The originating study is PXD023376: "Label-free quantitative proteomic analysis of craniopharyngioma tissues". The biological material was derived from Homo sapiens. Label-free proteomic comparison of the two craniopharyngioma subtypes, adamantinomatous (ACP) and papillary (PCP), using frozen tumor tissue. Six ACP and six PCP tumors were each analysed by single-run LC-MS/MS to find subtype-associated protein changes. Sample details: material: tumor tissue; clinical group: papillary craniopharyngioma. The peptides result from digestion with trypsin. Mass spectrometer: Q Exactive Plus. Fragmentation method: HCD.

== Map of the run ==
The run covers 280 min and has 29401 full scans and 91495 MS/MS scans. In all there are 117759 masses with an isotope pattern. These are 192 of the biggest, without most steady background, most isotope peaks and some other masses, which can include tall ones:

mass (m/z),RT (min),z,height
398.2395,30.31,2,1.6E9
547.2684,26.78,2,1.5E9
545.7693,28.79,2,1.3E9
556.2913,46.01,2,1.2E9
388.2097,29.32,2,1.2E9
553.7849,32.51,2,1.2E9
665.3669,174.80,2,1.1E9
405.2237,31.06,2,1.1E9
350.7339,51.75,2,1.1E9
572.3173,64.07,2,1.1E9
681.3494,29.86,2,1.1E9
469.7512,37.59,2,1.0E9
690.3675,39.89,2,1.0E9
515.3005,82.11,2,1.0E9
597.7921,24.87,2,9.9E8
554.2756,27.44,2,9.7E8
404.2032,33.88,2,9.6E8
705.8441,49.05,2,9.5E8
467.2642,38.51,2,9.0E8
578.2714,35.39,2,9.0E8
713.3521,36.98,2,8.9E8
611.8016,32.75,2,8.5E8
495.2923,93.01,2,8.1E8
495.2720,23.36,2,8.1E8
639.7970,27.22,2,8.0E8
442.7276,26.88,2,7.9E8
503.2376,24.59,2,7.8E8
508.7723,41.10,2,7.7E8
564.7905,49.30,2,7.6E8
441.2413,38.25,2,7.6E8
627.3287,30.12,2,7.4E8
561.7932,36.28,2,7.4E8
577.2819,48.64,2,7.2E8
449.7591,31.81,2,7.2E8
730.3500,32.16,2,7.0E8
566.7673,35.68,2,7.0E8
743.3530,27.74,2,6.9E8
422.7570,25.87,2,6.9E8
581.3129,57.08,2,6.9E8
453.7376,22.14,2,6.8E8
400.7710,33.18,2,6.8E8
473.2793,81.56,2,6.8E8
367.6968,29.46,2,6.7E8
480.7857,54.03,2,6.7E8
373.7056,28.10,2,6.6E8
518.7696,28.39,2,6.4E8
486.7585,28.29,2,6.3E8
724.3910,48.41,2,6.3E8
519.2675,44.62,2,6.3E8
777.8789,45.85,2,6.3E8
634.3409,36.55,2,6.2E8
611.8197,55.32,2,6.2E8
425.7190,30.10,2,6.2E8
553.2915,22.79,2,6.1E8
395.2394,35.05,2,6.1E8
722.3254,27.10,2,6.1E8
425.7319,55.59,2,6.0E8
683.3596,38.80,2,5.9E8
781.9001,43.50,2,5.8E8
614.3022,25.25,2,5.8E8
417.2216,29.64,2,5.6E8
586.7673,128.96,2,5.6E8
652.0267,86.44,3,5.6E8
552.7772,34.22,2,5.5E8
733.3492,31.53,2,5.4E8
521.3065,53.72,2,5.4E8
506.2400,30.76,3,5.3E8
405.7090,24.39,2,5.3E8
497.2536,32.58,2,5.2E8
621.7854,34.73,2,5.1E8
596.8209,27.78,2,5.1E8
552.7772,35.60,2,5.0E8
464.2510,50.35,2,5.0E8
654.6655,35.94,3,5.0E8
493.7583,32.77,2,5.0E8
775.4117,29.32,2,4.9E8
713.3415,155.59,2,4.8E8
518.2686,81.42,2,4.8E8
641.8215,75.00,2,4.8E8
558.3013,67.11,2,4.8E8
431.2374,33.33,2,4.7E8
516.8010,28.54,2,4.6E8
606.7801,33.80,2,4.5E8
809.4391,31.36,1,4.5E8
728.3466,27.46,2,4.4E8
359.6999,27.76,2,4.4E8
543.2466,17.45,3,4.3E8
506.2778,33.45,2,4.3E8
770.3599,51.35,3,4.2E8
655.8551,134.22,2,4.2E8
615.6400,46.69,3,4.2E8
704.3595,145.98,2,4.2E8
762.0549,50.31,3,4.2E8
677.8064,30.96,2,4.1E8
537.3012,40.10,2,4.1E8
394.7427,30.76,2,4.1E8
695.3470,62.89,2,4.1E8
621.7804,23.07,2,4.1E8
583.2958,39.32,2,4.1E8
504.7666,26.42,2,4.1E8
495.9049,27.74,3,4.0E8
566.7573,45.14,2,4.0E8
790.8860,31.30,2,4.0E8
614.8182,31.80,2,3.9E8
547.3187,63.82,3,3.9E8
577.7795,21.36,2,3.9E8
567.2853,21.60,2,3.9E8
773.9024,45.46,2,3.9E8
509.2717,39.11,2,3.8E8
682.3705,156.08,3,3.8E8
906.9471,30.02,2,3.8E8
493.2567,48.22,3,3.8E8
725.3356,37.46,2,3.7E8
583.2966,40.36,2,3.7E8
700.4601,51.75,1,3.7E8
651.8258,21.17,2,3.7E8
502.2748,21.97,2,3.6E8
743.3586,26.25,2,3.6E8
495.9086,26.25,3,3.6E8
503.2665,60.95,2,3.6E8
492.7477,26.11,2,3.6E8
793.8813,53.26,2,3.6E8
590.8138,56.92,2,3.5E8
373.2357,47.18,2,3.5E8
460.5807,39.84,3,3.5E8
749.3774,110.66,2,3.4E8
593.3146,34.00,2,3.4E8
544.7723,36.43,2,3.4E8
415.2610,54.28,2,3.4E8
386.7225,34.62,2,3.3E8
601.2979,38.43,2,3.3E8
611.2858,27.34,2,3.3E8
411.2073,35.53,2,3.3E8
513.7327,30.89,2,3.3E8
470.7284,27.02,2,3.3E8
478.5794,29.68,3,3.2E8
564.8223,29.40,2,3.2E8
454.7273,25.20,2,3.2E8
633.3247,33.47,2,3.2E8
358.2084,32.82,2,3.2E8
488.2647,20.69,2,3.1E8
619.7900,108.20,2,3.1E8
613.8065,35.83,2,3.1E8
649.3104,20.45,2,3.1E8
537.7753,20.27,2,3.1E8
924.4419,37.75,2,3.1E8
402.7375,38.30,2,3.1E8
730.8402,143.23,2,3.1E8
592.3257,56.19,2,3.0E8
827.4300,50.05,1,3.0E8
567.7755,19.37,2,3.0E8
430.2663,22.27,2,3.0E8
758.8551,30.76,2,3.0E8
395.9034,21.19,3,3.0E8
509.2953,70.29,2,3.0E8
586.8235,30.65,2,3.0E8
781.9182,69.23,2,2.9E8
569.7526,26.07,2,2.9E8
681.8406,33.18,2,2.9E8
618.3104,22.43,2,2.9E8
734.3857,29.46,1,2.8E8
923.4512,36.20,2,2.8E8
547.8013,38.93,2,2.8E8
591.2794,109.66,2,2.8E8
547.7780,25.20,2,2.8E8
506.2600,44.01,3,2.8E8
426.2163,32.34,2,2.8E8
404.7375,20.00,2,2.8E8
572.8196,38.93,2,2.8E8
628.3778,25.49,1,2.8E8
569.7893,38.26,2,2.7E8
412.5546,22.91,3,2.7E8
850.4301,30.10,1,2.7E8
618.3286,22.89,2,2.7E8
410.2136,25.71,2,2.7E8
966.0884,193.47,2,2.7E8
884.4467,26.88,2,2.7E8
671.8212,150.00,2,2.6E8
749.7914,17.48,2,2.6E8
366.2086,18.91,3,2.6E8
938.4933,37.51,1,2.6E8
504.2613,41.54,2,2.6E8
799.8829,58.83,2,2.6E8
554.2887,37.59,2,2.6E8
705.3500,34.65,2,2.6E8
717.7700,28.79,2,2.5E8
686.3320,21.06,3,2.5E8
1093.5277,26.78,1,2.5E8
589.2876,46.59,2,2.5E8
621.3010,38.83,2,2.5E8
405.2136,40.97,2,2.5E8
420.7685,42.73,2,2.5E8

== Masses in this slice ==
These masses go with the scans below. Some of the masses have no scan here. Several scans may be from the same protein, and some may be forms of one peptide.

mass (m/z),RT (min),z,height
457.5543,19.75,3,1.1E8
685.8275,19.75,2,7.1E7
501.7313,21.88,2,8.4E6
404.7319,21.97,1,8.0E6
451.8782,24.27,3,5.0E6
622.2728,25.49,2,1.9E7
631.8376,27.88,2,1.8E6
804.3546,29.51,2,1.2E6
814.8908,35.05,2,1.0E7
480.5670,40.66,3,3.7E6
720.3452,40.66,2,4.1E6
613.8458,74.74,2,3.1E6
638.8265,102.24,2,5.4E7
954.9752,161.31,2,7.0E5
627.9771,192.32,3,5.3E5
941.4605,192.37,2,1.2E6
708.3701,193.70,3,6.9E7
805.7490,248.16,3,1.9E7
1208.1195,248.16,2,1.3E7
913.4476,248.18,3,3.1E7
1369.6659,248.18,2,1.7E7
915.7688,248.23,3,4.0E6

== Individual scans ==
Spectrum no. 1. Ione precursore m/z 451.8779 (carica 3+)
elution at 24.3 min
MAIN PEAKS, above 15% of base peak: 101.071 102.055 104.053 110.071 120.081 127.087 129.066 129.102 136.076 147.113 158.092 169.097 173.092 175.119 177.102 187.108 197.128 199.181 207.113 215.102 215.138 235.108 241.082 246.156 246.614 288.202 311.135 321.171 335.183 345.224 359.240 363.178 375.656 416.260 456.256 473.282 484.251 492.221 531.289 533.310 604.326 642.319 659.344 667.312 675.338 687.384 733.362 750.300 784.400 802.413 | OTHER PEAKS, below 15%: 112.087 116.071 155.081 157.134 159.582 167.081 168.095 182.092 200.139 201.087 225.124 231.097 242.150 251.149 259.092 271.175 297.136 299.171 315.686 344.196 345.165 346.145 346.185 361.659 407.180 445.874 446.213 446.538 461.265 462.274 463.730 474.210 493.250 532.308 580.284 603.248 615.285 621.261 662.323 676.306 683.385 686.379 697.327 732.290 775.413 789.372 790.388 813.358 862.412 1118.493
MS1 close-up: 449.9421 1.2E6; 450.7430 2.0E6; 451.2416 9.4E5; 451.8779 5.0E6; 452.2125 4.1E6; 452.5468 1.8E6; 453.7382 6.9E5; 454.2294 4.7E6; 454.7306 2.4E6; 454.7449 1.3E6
Best match: KN[-17.0265]HEEEMNALR, 75%
Fragment matches: y1 (175.119); y2 (288.202); y3 (359.240); y4 (473.282); y5 (604.326); y6 (733.362); y7 (862.412); b3 (363.178); b3++ (182.092); b4 (492.221); b4++ (246.614); b5 (621.261); b5++ (311.135); b6 (750.300); b6++ (375.656); y1-NH3 (158.092); y2-NH3 (271.175); y4-NH3 (456.256); b3-H2O (345.165); b4-H2O (474.210); b5-H2O (603.248); b6-H2O (732.290); a3 (335.183); precursor-H2O+++ (445.874); internal-NAL (299.171); imm(E) (102.055); imm(M) (104.053); imm(H) (110.071); imm(R-NH3) (112.087); precursor-H2O+++ isotope (446.213)

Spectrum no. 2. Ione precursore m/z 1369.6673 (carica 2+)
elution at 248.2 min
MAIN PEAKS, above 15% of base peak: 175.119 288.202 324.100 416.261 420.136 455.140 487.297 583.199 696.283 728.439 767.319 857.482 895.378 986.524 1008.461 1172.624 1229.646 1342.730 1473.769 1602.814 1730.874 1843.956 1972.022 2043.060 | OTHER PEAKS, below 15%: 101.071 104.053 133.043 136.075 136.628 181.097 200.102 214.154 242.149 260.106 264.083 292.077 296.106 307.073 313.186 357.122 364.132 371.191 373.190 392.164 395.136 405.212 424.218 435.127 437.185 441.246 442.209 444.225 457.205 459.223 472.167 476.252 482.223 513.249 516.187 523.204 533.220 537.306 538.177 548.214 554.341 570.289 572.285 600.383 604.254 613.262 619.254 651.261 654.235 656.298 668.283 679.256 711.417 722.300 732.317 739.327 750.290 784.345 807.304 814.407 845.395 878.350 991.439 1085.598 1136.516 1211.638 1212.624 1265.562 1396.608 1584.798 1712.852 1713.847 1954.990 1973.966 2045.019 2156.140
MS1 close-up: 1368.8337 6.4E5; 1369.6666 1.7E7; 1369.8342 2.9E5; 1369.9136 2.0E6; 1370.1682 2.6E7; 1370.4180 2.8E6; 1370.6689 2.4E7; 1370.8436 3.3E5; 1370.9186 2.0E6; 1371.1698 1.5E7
Best match: YC[+57.0215]MQLAQIQEMIGSVEEQLAQLR, 99%
Fragment matches: y1 (175.119); y2 (288.202); y3 (416.261); y4 (487.297); y5 (600.383); y6 (728.439); y7 (857.482); y8 (986.524); y9 (1085.598); y10 (1172.624); y11 (1229.646); y12 (1342.730); y13 (1473.769); y14 (1602.814); y15 (1730.874); y16 (1843.956); y17 (1972.022); y18 (2043.060); y19 (2156.140); b2 (324.100); b3 (455.140); b4 (583.199); b5 (696.283); b6 (767.319); b7 (895.378); b8 (1008.461); b9 (1136.516); b10 (1265.562); b11 (1396.608); y6-NH3 (711.417); y11-H2O (1211.638); y11-NH3 (1212.624); y14-H2O (1584.798); y15-H2O (1712.852); y15-NH3 (1713.847); y17-NH3 (1954.990); b5-NH3 (679.256); b6-NH3 (750.290); b7-NH3 (878.350); b8-NH3 (991.439); a2 (296.106); a5 (668.283); a6 (739.327); internal-AQ (200.102); internal-QL-CO (214.154); internal-QL (242.149); internal-MQ (260.106); internal-C[+57.0215]M-CO (264.083); internal-C[+57.0215]M (292.077); internal-QLA (313.186); internal-IQE (371.191); internal-MQL (373.190); internal-C[+57.0215]MQ (420.136); internal-QLAQ (441.246); internal-MQLA (444.225); internal-C[+57.0215]MQL (533.220); imm(Q) (101.071); imm(M) (104.053); imm(C(cam)) (133.043); imm(Y) (136.075)

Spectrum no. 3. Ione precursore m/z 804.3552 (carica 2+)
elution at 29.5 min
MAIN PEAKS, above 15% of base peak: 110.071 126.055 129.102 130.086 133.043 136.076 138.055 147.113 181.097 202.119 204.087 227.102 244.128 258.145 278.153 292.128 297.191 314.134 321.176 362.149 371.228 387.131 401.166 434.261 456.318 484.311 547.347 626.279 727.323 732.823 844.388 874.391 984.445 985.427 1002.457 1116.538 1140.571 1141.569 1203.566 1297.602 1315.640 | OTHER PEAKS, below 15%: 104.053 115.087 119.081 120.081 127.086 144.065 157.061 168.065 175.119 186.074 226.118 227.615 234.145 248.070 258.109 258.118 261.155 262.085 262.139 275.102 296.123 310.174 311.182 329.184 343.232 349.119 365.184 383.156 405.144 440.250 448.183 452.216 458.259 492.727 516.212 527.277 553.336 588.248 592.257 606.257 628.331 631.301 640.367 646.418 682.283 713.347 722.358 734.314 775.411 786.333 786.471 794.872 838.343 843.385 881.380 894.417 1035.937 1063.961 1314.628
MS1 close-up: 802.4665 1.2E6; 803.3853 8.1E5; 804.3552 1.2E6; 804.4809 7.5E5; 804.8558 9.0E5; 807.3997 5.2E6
Best match: TTC[+57.0215]SRQFTSSSSMK, 90%
Fragment matches: y1 (147.113); y2 (278.153); y3 (365.184); y4 (452.216); y6 (626.279); y7 (727.323); y8 (874.391); y9 (1002.457); b5 (606.257); b6 (734.314); b7 (881.380); y1-H2O (129.102); y1-NH3 (130.086); y9-H2O (984.445); y9-NH3 (985.427); y9-H2O++ (492.727); b5-H2O (588.248); internal-TC[+57.0215]S (349.119); imm(M) (104.053); imm(F) (120.081); imm(C(cam)) (133.043)

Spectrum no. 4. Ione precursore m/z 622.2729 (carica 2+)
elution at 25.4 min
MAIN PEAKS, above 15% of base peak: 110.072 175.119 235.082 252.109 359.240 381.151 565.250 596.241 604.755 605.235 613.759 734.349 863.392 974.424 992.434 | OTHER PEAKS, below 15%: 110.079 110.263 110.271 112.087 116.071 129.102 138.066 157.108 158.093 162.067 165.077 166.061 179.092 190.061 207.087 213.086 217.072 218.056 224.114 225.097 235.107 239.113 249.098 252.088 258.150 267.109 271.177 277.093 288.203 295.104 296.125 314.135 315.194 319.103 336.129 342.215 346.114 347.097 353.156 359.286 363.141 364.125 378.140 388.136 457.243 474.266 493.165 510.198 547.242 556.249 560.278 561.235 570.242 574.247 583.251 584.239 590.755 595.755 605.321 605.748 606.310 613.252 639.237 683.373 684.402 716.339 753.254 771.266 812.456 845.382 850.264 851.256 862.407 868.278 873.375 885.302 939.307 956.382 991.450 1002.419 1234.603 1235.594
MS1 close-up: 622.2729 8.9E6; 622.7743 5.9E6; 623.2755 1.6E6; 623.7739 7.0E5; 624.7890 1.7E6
Best match: NHEEEMN[+0.9840]ALR, 99%
Fragment matches: y1 (175.119); y2 (288.203); y3 (359.240); y4 (474.266); y6 (734.349); y7 (863.392); y8 (992.434); y9++ (565.250); b2 (252.109); b3 (381.151); b4 (510.198); b5 (639.237); b7 (885.302); y1-H2O (157.108); y1-NH3 (158.093); y2-NH3 (271.177); y3-NH3 (342.215); y4-NH3 (457.243); y6-H2O (716.339); y7-H2O (845.382); y8-H2O (974.424); y9-H2O++ (556.249); b2-NH3 (235.082); b3-H2O (363.141); b3-NH3 (364.125); b4-NH3 (493.165); b6-NH3 (753.254); b7-NH3 (868.278); b8-NH3 (939.307); a2 (224.114); a3 (353.156); precursor-NH3++ (613.759); internal-HE-CO (239.113); internal-HE-H2O (249.098); internal-HE (267.109); internal-EEE (388.136); imm(H) (110.072); imm(R-NH3) (112.087)

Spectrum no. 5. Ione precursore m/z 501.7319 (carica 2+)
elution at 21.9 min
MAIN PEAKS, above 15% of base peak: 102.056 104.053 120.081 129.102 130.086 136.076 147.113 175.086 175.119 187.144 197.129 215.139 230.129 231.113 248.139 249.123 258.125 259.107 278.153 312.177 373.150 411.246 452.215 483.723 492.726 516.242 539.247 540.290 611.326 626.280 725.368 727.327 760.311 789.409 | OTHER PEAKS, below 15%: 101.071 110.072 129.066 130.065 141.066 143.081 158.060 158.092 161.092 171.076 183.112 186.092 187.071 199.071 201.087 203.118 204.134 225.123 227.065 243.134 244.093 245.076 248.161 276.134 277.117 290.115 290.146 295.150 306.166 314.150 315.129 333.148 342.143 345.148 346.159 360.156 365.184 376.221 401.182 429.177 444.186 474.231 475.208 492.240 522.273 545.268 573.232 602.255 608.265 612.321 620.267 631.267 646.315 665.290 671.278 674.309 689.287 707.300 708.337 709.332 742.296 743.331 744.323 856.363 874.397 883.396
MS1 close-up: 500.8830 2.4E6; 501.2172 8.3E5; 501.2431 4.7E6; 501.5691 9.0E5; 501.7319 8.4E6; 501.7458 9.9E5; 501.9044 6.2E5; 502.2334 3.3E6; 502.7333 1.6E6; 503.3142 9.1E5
Against scan 3, this peptide measures about 605.25 Da lighter. Recurring here: that scan's y1, y2, y3, y4, y6, y7 and y8. Shifted by that mass: scan 3's b7 to 276.134 (b2 here).
Best match: QFTSSSSMK, 99%
Fragment matches: y1 (147.113); y2 (278.153); y3 (365.184); y4 (452.215); y5 (539.247); y6 (626.280); y7 (727.327); y8 (874.397); b2 (276.134); y1-H2O (129.102); y1-NH3 (130.086); y6-H2O (608.265); b2-H2O (258.125); b2-NH3 (259.107); b3-NH3 (360.156); b6-H2O (620.267); b7-H2O (707.300); a1 (101.071); a2 (248.139); precursor-H2O++ (492.726); imm(M) (104.053); imm(F) (120.081)

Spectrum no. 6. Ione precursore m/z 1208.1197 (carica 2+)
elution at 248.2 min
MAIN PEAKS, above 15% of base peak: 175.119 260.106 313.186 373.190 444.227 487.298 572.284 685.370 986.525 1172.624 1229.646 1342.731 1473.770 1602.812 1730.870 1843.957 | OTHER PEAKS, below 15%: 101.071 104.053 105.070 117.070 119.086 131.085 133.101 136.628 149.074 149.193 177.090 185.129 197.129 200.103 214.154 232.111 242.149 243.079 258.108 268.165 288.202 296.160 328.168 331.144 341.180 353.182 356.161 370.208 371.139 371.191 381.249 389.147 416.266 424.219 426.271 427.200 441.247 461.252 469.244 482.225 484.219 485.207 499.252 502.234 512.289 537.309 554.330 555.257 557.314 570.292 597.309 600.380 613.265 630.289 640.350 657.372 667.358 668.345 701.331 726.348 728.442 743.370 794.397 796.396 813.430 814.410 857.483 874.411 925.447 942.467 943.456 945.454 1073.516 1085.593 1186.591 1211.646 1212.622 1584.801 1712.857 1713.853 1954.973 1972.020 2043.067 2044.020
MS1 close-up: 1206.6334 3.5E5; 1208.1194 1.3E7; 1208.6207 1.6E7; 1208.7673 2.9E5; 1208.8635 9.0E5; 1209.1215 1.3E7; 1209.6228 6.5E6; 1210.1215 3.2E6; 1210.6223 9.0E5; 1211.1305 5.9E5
Compared with scan 2, this peptide measures about 323.10 Da lighter. The two peak together, so the shorter may have broken off the longer in the ion source. Shared peaks include that scan's y11, y12, y13, y14, y15, y16, y17 and y18. Shifted by that mass: that scan's b4 to 260.106 (b2 here), b5 to 373.190 (b3 here), b6 to 444.227 (b4 here), b7 to 572.284 (b5 here), b8 to 685.370 (b6 here).
Best match: MQLAQIQEMIGSVEEQLAQLR, 99%
Fragment matches: y1 (175.119); y2 (288.202); y4 (487.298); y5 (600.380); y6 (728.442); y7 (857.483); y8 (986.525); y9 (1085.593); y10 (1172.624); y11 (1229.646); y12 (1342.731); y13 (1473.770); y14 (1602.812); y15 (1730.870); y16 (1843.957); y17 (1972.020); y18 (2043.067); b2 (260.106); b3 (373.190); b4 (444.227); b5 (572.284); b6 (685.370); b7 (813.430); b8 (942.467); b9 (1073.516); b10 (1186.591); y11-H2O (1211.646); y11-NH3 (1212.622); y14-H2O (1584.801); y15-H2O (1712.857); y15-NH3 (1713.853); y17-NH3 (1954.973); b2-NH3 (243.079); b3-NH3 (356.161); b4-NH3 (427.200); b5-NH3 (555.257); b6-H2O (667.358); b6-NH3 (668.345); b7-NH3 (796.396); b8-NH3 (925.447); a2 (232.111); a6 (657.372); internal-LA (185.129); internal-AQ (200.103); internal-QL-CO (214.154); internal-QL (242.149); internal-QE (258.108); internal-QLA (313.186); internal-IQE-H2O (353.182); internal-QIQ (370.208); internal-QEM-H2O (371.139); internal-IQE (371.191); internal-QEM (389.147); internal-LAQI (426.271); internal-QLAQ (441.247); internal-QIQE (499.252); internal-IQEM (502.234); imm(Q) (101.071); imm(M) (104.053)

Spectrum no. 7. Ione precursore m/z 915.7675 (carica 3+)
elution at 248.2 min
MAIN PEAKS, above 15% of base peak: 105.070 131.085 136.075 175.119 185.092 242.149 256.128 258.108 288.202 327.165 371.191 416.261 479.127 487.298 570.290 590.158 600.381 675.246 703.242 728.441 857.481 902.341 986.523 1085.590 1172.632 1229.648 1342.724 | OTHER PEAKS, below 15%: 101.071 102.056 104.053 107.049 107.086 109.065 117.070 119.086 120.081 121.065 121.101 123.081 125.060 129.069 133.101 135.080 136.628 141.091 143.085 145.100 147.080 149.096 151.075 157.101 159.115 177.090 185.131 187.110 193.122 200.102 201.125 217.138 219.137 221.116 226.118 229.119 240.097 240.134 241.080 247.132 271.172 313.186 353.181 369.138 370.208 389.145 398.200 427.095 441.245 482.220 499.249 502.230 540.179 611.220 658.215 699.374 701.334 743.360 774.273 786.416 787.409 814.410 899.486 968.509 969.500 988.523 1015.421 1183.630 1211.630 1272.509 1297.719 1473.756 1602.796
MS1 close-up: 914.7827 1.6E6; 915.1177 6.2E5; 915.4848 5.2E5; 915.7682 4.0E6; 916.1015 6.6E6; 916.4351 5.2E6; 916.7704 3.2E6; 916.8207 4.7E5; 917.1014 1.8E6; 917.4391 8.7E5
Against scan 2, this peptide measures about 6.96 Da heavier. Recurring here: that scan's y7, y8, y9, y10, y11, y12, y13 and y14. Shifted by that mass: that scan's b4 to 590.158, b5 to 703.242, b6 to 774.273, b7 to 902.341, b8 to 1015.421.
Best match: YC[+47.9847]M[+15.9949]QLAQIQEMIGSVEEQLAQLR, 85%
Fragment matches: y1 (175.119); y2 (288.202); y3 (416.261); y4 (487.298); y5 (600.381); y6 (728.441); y7 (857.481); y8 (986.523); y9 (1085.590); y10 (1172.632); y11 (1229.648); y12 (1342.724); y13 (1473.756); y14 (1602.796); b4 (590.158); b5 (703.242); b6 (774.273); b7 (902.341); b8 (1015.421); b10 (1272.509); y2-NH3 (271.172); y8-H2O (968.509); y8-NH3 (969.500); y11-H2O (1211.630); a5 (675.246); internal-AQ (200.102); internal-VE-CO (201.125); internal-VE (229.119); internal-QE-H2O (240.097); internal-QL (242.149); internal-QE (258.108); internal-QLA (313.186); internal-IQE-H2O (353.181); internal-QIQ (370.208); internal-IQE (371.191); internal-QEM (389.145); internal-C[+47.9847]M[+15.9949]Q (427.095); internal-QLAQ (441.245); internal-QIQE (499.249); internal-IQEM (502.230); internal-C[+47.9847]M[+15.9949]QL (540.179); imm(Q) (101.071); imm(E) (102.056); imm(M) (104.053); imm(Y) (136.075)

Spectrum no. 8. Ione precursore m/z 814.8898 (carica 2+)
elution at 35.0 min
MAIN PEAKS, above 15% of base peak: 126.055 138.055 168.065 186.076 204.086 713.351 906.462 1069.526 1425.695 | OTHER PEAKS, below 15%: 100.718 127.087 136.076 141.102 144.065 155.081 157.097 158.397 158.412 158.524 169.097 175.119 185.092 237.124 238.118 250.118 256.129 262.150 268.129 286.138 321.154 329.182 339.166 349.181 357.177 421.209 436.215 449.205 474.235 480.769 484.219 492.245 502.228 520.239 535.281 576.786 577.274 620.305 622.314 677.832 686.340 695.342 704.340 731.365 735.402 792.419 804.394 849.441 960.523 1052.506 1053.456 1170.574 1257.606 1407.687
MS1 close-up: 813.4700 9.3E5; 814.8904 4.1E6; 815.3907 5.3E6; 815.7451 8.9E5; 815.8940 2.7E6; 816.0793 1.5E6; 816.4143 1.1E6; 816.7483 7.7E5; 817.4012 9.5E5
Best match: APSTYGGGLSVSSSR with O-linked sugar of composition HexNAc1 (+203.079 Da) (unlocalised), 90%
Fragment matches: y1 (175.119); y2 (262.150); y3 (349.181); y4 (436.215); y5 (535.281); y6 (622.314); y7 (735.402); y8 (792.419); y9 (849.441); y10 (906.462); y11 (1069.526); y12 (1170.574); y13 (1257.606); y14++ (677.832); b2 (169.097); b3 (256.129); b4 (357.177); b5 (520.239); b9 (804.394); y11-NH3 (1052.506); y12-H2O++ (576.786); y12-NH3++ (577.274); y13-H2O++ (620.305); b3-H2O (238.118); b4-H2O (339.166); b5-H2O (502.228); a2 (141.102); a4 (329.182); a5 (492.245); HexNAc fragment oxonium (138.055); HexNAc fragment oxonium (144.065); HexNAc-2H2O oxonium (168.065); HexNAc-H2O oxonium (186.076); HexNAc oxonium (204.086); Y0++ (713.351); Y0 (1425.695); internal-PS-CO (157.097); internal-PS (185.092); internal-PST-H2O (268.129); internal-PST (286.138); internal-PSTY (449.205); imm(Y) (136.076)

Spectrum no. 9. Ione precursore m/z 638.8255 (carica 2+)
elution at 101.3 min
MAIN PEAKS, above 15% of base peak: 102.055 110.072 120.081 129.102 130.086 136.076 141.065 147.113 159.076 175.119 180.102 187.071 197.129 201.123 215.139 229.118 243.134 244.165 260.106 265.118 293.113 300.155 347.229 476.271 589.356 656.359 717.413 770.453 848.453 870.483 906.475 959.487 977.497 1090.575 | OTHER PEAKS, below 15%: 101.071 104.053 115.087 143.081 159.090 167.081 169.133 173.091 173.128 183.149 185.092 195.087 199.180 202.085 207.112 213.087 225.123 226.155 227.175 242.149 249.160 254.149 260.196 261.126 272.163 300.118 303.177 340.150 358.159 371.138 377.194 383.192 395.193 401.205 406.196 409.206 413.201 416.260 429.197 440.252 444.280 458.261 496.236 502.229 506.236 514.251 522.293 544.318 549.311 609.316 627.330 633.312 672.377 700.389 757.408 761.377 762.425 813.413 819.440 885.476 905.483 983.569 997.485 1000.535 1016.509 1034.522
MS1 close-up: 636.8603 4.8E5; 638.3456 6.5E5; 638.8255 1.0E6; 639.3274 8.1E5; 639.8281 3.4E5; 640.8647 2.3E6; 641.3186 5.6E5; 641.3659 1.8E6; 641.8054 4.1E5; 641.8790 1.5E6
Best match: ADLEMQIESLK, 99%
Fragment matches: y1 (147.113); y2 (260.196); y3 (347.229); y4 (476.271); y5 (589.356); y6 (717.413); y7 (848.453); y8 (977.497); y9 (1090.575); b2 (187.071); b3 (300.155); b4 (429.197); y1-H2O (129.102); y1-NH3 (130.086); y4-H2O (458.261); y6-NH3 (700.389); y8-H2O (959.487); a2 (159.076); a3 (272.163); a4 (401.205); internal-DLE-H2O (340.150); internal-DLE (358.159); internal-LEMQ (502.229); imm(Q) (101.071); imm(E) (102.055); imm(M) (104.053)

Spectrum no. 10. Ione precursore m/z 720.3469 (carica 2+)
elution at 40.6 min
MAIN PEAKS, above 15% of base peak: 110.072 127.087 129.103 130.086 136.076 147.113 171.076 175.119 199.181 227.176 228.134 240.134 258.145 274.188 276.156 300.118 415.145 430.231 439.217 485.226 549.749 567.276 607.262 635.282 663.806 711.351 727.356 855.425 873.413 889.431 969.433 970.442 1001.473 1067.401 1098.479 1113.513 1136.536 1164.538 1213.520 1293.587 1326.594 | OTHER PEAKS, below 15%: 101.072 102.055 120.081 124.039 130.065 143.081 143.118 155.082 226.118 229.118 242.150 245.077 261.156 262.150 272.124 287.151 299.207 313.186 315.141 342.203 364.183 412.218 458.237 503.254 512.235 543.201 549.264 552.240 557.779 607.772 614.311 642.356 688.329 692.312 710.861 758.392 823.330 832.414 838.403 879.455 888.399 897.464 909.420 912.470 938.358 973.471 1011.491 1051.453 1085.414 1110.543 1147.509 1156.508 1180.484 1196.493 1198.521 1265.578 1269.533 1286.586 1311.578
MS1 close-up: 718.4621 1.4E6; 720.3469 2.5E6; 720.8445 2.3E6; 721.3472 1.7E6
Best match: ILN[+0.9840]EMRDQYEK, 99%
Fragment matches: y1 (147.113); y2 (276.156); y3 (439.217); y4 (567.276); y6 (838.403); y7 (969.433); y7++ (485.226); y8 (1098.479); y8++ (549.749); y9 (1213.520); y9++ (607.262); y10 (1326.594); y10++ (663.806); b2 (227.176); b3 (342.203); b6 (758.392); b7 (873.413); b8 (1001.473); b9 (1164.538); b10 (1293.587); y1-H2O (129.103); y1-NH3 (130.086); y2-H2O (258.145); y4-H2O (549.264); y9-NH3 (1196.493); b9-NH3 (1147.509); a2 (199.181); a8 (973.471); a9 (1136.536); a10 (1265.578); precursor-H2O++ (711.351); internal-LN[+0.9840] (229.118); internal-N[+0.9840]E (245.077); imm(Q) (101.072); imm(E) (102.055); imm(Y) (136.076); y7 isotope (970.442)

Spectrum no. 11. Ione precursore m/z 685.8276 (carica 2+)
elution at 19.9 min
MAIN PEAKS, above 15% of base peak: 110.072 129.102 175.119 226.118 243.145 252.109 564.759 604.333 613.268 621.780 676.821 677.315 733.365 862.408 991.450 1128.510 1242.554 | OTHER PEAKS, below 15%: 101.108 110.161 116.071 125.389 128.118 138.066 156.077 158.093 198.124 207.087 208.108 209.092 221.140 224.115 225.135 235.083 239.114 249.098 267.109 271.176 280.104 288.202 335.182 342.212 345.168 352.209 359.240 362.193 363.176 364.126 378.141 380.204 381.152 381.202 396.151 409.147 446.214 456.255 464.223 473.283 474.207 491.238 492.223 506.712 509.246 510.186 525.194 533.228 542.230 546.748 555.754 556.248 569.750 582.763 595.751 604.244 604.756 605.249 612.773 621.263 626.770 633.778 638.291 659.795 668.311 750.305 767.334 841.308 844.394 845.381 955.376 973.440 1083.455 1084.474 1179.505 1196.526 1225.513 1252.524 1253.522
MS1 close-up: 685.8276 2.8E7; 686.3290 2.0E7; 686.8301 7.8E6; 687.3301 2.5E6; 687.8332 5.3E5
Compared with scan 4, the neutral mass is about 127.11 Da heavier. Recurring here: that scan's y1, y2 and y3.
Best match: KNHEEEMNALR, 99%
Fragment matches: y1 (175.119); y2 (288.202); y3 (359.240); y4 (473.283); y6 (733.365); y7 (862.408); y8 (991.450); y9 (1128.510); y9++ (564.759); y10 (1242.554); y10++ (621.780); b2 (243.145); b3 (380.204); b4 (509.246); b5 (638.291); b6 (767.334); b8++ (506.712); b9 (1083.455); b9++ (542.230); b10 (1196.526); y1-NH3 (158.093); y2-NH3 (271.176); y3-NH3 (342.212); y4-NH3 (456.255); y7-H2O (844.394); y7-NH3 (845.381); y8-H2O (973.440); y9-H2O++ (555.754); y9-NH3++ (556.248); y10-H2O++ (612.773); y10-NH3++ (613.268); b2-H2O (225.135); b2-NH3 (226.118); b3-H2O (362.193); b3-NH3 (363.176); b4-H2O (491.238); b4-NH3 (492.223); b5-NH3 (621.263); b6-NH3 (750.305); b9-H2O++ (533.228); b10-NH3 (1179.505); a1 (101.108); a3 (352.209); precursor-H2O++ (676.821); precursor-NH3++ (677.315); internal-NH-CO (224.115); internal-HE-CO (239.114); internal-HE-H2O (249.098); internal-NH (252.109); internal-HE (267.109); internal-HEE-H2O (378.141); internal-NHE (381.152); internal-HEE (396.151); internal-HEEE (525.194); imm(H) (110.072)

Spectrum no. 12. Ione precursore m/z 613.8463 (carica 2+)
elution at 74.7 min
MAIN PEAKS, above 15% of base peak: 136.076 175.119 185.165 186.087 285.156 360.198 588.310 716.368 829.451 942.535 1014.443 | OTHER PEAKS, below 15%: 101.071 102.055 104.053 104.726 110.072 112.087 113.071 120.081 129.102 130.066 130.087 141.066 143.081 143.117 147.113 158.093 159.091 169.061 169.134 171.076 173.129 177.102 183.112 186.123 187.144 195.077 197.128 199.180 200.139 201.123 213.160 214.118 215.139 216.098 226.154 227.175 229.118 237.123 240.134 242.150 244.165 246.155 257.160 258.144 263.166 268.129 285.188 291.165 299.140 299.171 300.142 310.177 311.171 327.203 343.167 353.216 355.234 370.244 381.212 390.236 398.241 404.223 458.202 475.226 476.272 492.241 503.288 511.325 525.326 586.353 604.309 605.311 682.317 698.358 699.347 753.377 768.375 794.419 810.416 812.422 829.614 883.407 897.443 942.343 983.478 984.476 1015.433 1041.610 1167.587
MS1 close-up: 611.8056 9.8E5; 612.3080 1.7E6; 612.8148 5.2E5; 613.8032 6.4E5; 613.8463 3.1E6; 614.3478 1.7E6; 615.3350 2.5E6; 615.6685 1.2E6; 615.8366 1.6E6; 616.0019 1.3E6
Best match: ANVLLQIDNAR, 80% or ANVILQIDNAR, 20%
The I/L forms fit the peaks equally well.
Fragment matches (best match): y1 (175.119); y2 (246.155); y3 (360.198); y4 (475.226); y5 (588.310); y6 (716.368); y7 (829.451); y8 (942.535); y9 (1041.610); b2 (186.087); b3 (285.156); b4 (398.241); b5 (511.325); y4-NH3 (458.202); y6-H2O (698.358); y6-NH3 (699.347); y7-NH3 (812.422); b2-NH3 (169.061); b3-NH3 (268.129); b4-NH3 (381.212); a2 (158.093); a3 (257.160); a4 (370.244); internal-VL-CO (185.165); internal-NV-CO (186.123); internal-LL-CO (199.180); internal-ID-CO (201.123); internal-VL (213.160); internal-NV (214.118); internal-LL (227.175); internal-ID (229.118); internal-LQ (242.150); internal-NVL (327.203); internal-LLQ (355.234); imm(Q) (101.071); imm(R-NH3) (112.087)

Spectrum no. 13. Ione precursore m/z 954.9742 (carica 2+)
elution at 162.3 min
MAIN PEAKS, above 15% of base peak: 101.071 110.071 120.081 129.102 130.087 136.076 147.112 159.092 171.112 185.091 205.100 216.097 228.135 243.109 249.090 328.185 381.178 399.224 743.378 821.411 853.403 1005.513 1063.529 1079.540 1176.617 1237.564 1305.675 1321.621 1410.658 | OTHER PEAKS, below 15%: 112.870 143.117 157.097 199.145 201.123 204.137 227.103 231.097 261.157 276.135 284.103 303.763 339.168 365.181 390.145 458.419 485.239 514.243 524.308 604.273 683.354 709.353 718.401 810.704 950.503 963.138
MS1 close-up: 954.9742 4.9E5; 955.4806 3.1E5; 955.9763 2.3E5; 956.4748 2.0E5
Best match: TM[+15.9949]QNLEIELQSQLSMK, 90%
Fragment matches: y1 (147.112); y3 (365.181); y7 (821.411); y9 (1063.529); y10 (1176.617); y11 (1305.675); b2 (249.090); b5 (604.273); y1-H2O (129.102); y1-NH3 (130.087); b2-CH4SO (185.091); imm(Q) (101.071)

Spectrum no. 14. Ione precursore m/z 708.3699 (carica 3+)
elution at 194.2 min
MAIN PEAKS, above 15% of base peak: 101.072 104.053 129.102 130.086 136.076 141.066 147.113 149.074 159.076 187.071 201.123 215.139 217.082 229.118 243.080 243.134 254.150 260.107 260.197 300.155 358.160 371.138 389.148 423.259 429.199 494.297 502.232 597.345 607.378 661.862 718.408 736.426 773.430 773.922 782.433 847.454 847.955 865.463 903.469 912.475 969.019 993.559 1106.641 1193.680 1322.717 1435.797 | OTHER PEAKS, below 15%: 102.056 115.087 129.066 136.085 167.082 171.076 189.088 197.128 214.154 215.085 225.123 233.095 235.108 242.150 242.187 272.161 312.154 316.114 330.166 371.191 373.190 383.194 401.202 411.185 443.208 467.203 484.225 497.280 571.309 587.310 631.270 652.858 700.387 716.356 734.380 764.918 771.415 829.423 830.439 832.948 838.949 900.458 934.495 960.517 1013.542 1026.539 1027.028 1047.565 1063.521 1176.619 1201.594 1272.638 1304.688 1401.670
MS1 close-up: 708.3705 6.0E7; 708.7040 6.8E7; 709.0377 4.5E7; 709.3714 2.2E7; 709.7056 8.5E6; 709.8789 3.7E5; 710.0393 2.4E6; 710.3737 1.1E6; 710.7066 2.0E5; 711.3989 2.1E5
Against scan 9, the neutral mass is about 846.45 Da heavier. Shared peaks include that scan's b2, b3, b4, y1 and y2. Moved by the same mass: scan 9's y3 to 1193.680 (y10 here), y4 to 1322.717 (y11 here), y5 to 1435.797 (y12 here).
Best match: ADLEMQIESLKEELAYLK, 99%
Fragment matches: y1 (147.113); y2 (260.197); y3 (423.259); y4 (494.297); y5 (607.378); y6 (736.426); y7 (865.463); y8 (993.559); y8++ (497.280); y9 (1106.641); y10 (1193.680); y10++ (597.345); y11 (1322.717); y11++ (661.862); y12 (1435.797); y12++ (718.408); y13++ (782.433); y14++ (847.955); y15++ (912.475); y16++ (969.019); y17++ (1026.539); b2 (187.071); b3 (300.155); b4 (429.199); y1-H2O (129.102); y1-NH3 (130.086); y2-H2O (242.187); y7-H2O (847.454); y11-H2O++ (652.858); y13-H2O++ (773.430); y13-NH3++ (773.922); y14-H2O++ (838.949); y15-H2O++ (903.469); y16-NH3++ (960.517); b4-H2O (411.185); a2 (159.076); a3 (272.161); a4 (401.202); internal-ES-CO (189.088); internal-SL (201.123); internal-QI-CO (214.154); internal-LE-CO (215.139); internal-ES (217.082); internal-LE-H2O (225.123); internal-DL (229.118); internal-AY (235.108); internal-QI (242.150); internal-LE (243.134); internal-MQ (260.107); internal-IES-H2O (312.154); internal-IES (330.166); internal-DLE (358.160); internal-EMQ-H2O (371.138); internal-QIE (371.191); internal-MQI (373.190); internal-EMQ (389.148); internal-LEMQ (502.232); imm(Q) (101.072); imm(E) (102.056); imm(M) (104.053); imm(Y) (136.076)

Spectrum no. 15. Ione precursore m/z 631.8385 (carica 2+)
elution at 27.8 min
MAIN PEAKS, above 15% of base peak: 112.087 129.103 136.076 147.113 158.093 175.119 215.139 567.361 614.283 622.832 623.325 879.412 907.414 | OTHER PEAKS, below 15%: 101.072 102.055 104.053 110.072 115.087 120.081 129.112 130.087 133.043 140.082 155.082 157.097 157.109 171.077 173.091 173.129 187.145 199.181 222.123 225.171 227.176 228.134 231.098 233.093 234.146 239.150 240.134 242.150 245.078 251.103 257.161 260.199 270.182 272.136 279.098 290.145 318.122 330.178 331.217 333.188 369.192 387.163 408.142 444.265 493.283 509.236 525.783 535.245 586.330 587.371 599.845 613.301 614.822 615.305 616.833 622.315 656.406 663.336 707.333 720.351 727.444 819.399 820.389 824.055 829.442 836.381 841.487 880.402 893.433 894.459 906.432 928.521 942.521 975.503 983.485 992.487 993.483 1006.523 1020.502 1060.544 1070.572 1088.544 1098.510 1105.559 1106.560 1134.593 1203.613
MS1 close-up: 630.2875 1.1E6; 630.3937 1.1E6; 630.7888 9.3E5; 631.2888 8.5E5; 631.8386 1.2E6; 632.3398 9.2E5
Best match: RISSVLAGGSC[+57.0215]R, 99%
Fragment matches: y1 (175.119); y7 (720.351); y8 (819.399); y9 (906.432); y10 (993.483); y11 (1106.560); b4 (444.265); b6 (656.406); b7 (727.444); b9 (841.487); b10 (928.521); b11 (1088.544); y1-H2O (157.109); y1-NH3 (158.093); y2-NH3 (318.122); a1 (129.112); precursor-H2O++ (622.832); precursor-NH3++ (623.325); internal-LAG (242.150); imm(R-NH3) (112.087); imm(C(cam)) (133.043)

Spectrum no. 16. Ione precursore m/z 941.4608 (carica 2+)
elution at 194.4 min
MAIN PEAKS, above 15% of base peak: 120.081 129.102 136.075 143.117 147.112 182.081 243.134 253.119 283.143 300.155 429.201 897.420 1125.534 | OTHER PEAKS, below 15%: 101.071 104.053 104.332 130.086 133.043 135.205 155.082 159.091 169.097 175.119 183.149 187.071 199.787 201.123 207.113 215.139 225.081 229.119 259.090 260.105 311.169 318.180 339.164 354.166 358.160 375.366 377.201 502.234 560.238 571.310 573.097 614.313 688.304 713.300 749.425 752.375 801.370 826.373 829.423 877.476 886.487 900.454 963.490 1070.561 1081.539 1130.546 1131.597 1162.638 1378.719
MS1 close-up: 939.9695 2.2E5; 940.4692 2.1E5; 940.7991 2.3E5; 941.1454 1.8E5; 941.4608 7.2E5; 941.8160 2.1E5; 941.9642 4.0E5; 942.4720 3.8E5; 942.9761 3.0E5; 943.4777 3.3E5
Against scan 14, the neutral mass is about 241.18 Da lighter. Recurring here: that scan's b2, b3 and b4. Shifted by that mass: that scan's y3 to 182.081 (y1 here), y4 to 253.119 (y2 here), y8 to 752.375 (y6 here), y11 to 1081.539 (y9 here).
Best match: ADLEMQIESLKEELAY, 99%
Fragment matches: y1 (182.081); y2 (253.119); y6 (752.375); y9 (1081.539); b2 (187.071); b3 (300.155); b4 (429.201); b5 (560.238); b6 (688.304); b7 (801.370); b10 (1130.546); y15-NH3++ (897.420); internal-DLE (358.160); internal-LEMQ (502.234); imm(Q) (101.071); imm(M) (104.053); imm(Y) (136.075)

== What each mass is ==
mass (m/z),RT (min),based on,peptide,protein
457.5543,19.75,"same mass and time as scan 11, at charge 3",KNHEEEMNALR,KRT14 (or a close relative)
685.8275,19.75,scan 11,KNHEEEMNALR,KRT14 (or a close relative)
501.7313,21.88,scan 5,QFTSSSSMK,KRT14 (or a close relative)
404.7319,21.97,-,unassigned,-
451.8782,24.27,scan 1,KN[-17.0265]HEEEMNALR (uncertain),"KRT14 (or a close relative), if the peptide is right"
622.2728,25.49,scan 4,NHEEEMN[+0.9840]ALR,KRT14 (or a close relative)
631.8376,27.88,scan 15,RISSVLAGGSC[+57.0215]R,KRT14 (or a close relative)
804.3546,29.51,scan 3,TTC[+57.0215]SRQFTSSSSMK,KRT14 (or a close relative)
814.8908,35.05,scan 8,APSTYGGGLSVSSSR with O-linked sugar of composition HexNAc1 (+203.079 Da); the site is not settled,KRT14 (or a close relative)
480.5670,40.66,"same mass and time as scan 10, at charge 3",ILN[+0.9840]EMRDQYEK,KRT14 (or a close relative)
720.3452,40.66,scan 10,ILN[+0.9840]EMRDQYEK,KRT14 (or a close relative)
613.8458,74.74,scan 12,ANVLLQIDNAR (I or L uncertain),KRT14 (or a close relative)
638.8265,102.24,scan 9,ADLEMQIESLK,KRT14 (or a close relative)
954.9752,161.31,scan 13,TM[+15.9949]QNLEIELQSQLSMK,KRT14 (or a close relative)
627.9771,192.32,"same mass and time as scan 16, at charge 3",ADLEMQIESLKEELAY,KRT14 (or a close relative)
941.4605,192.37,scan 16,ADLEMQIESLKEELAY,KRT14 (or a close relative)
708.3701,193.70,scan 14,ADLEMQIESLKEELAYLK,KRT14 (or a close relative)
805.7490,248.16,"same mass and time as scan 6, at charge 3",MQLAQIQEMIGSVEEQLAQLR,KRT14 (or a close relative)
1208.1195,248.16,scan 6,MQLAQIQEMIGSVEEQLAQLR,KRT14 (or a close relative)
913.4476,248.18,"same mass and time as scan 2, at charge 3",YC[+57.0215]MQLAQIQEMIGSVEEQLAQLR,KRT14 (or a close relative)
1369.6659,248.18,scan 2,YC[+57.0215]MQLAQIQEMIGSVEEQLAQLR,KRT14 (or a close relative)
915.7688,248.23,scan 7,YC[+47.9847]M[+15.9949]QLAQIQEMIGSVEEQLAQLR,KRT14 (or a close relative)

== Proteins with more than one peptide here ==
- Scans 2, 3, 4, 5, 6, 7, 8, 9, 10, 11, 12, 13, 14, 15 and 16: 14 peptides of Keratin, type I cytoskeletal 14 (KRT14, P02533). These scans cover residues 2-15, 30-56, 184-194, 233-261, 283-293, 337-352 and 366-388 of its 472 residues. 7 of the peptides could also come from a close relative. Scan 1 may belong here too.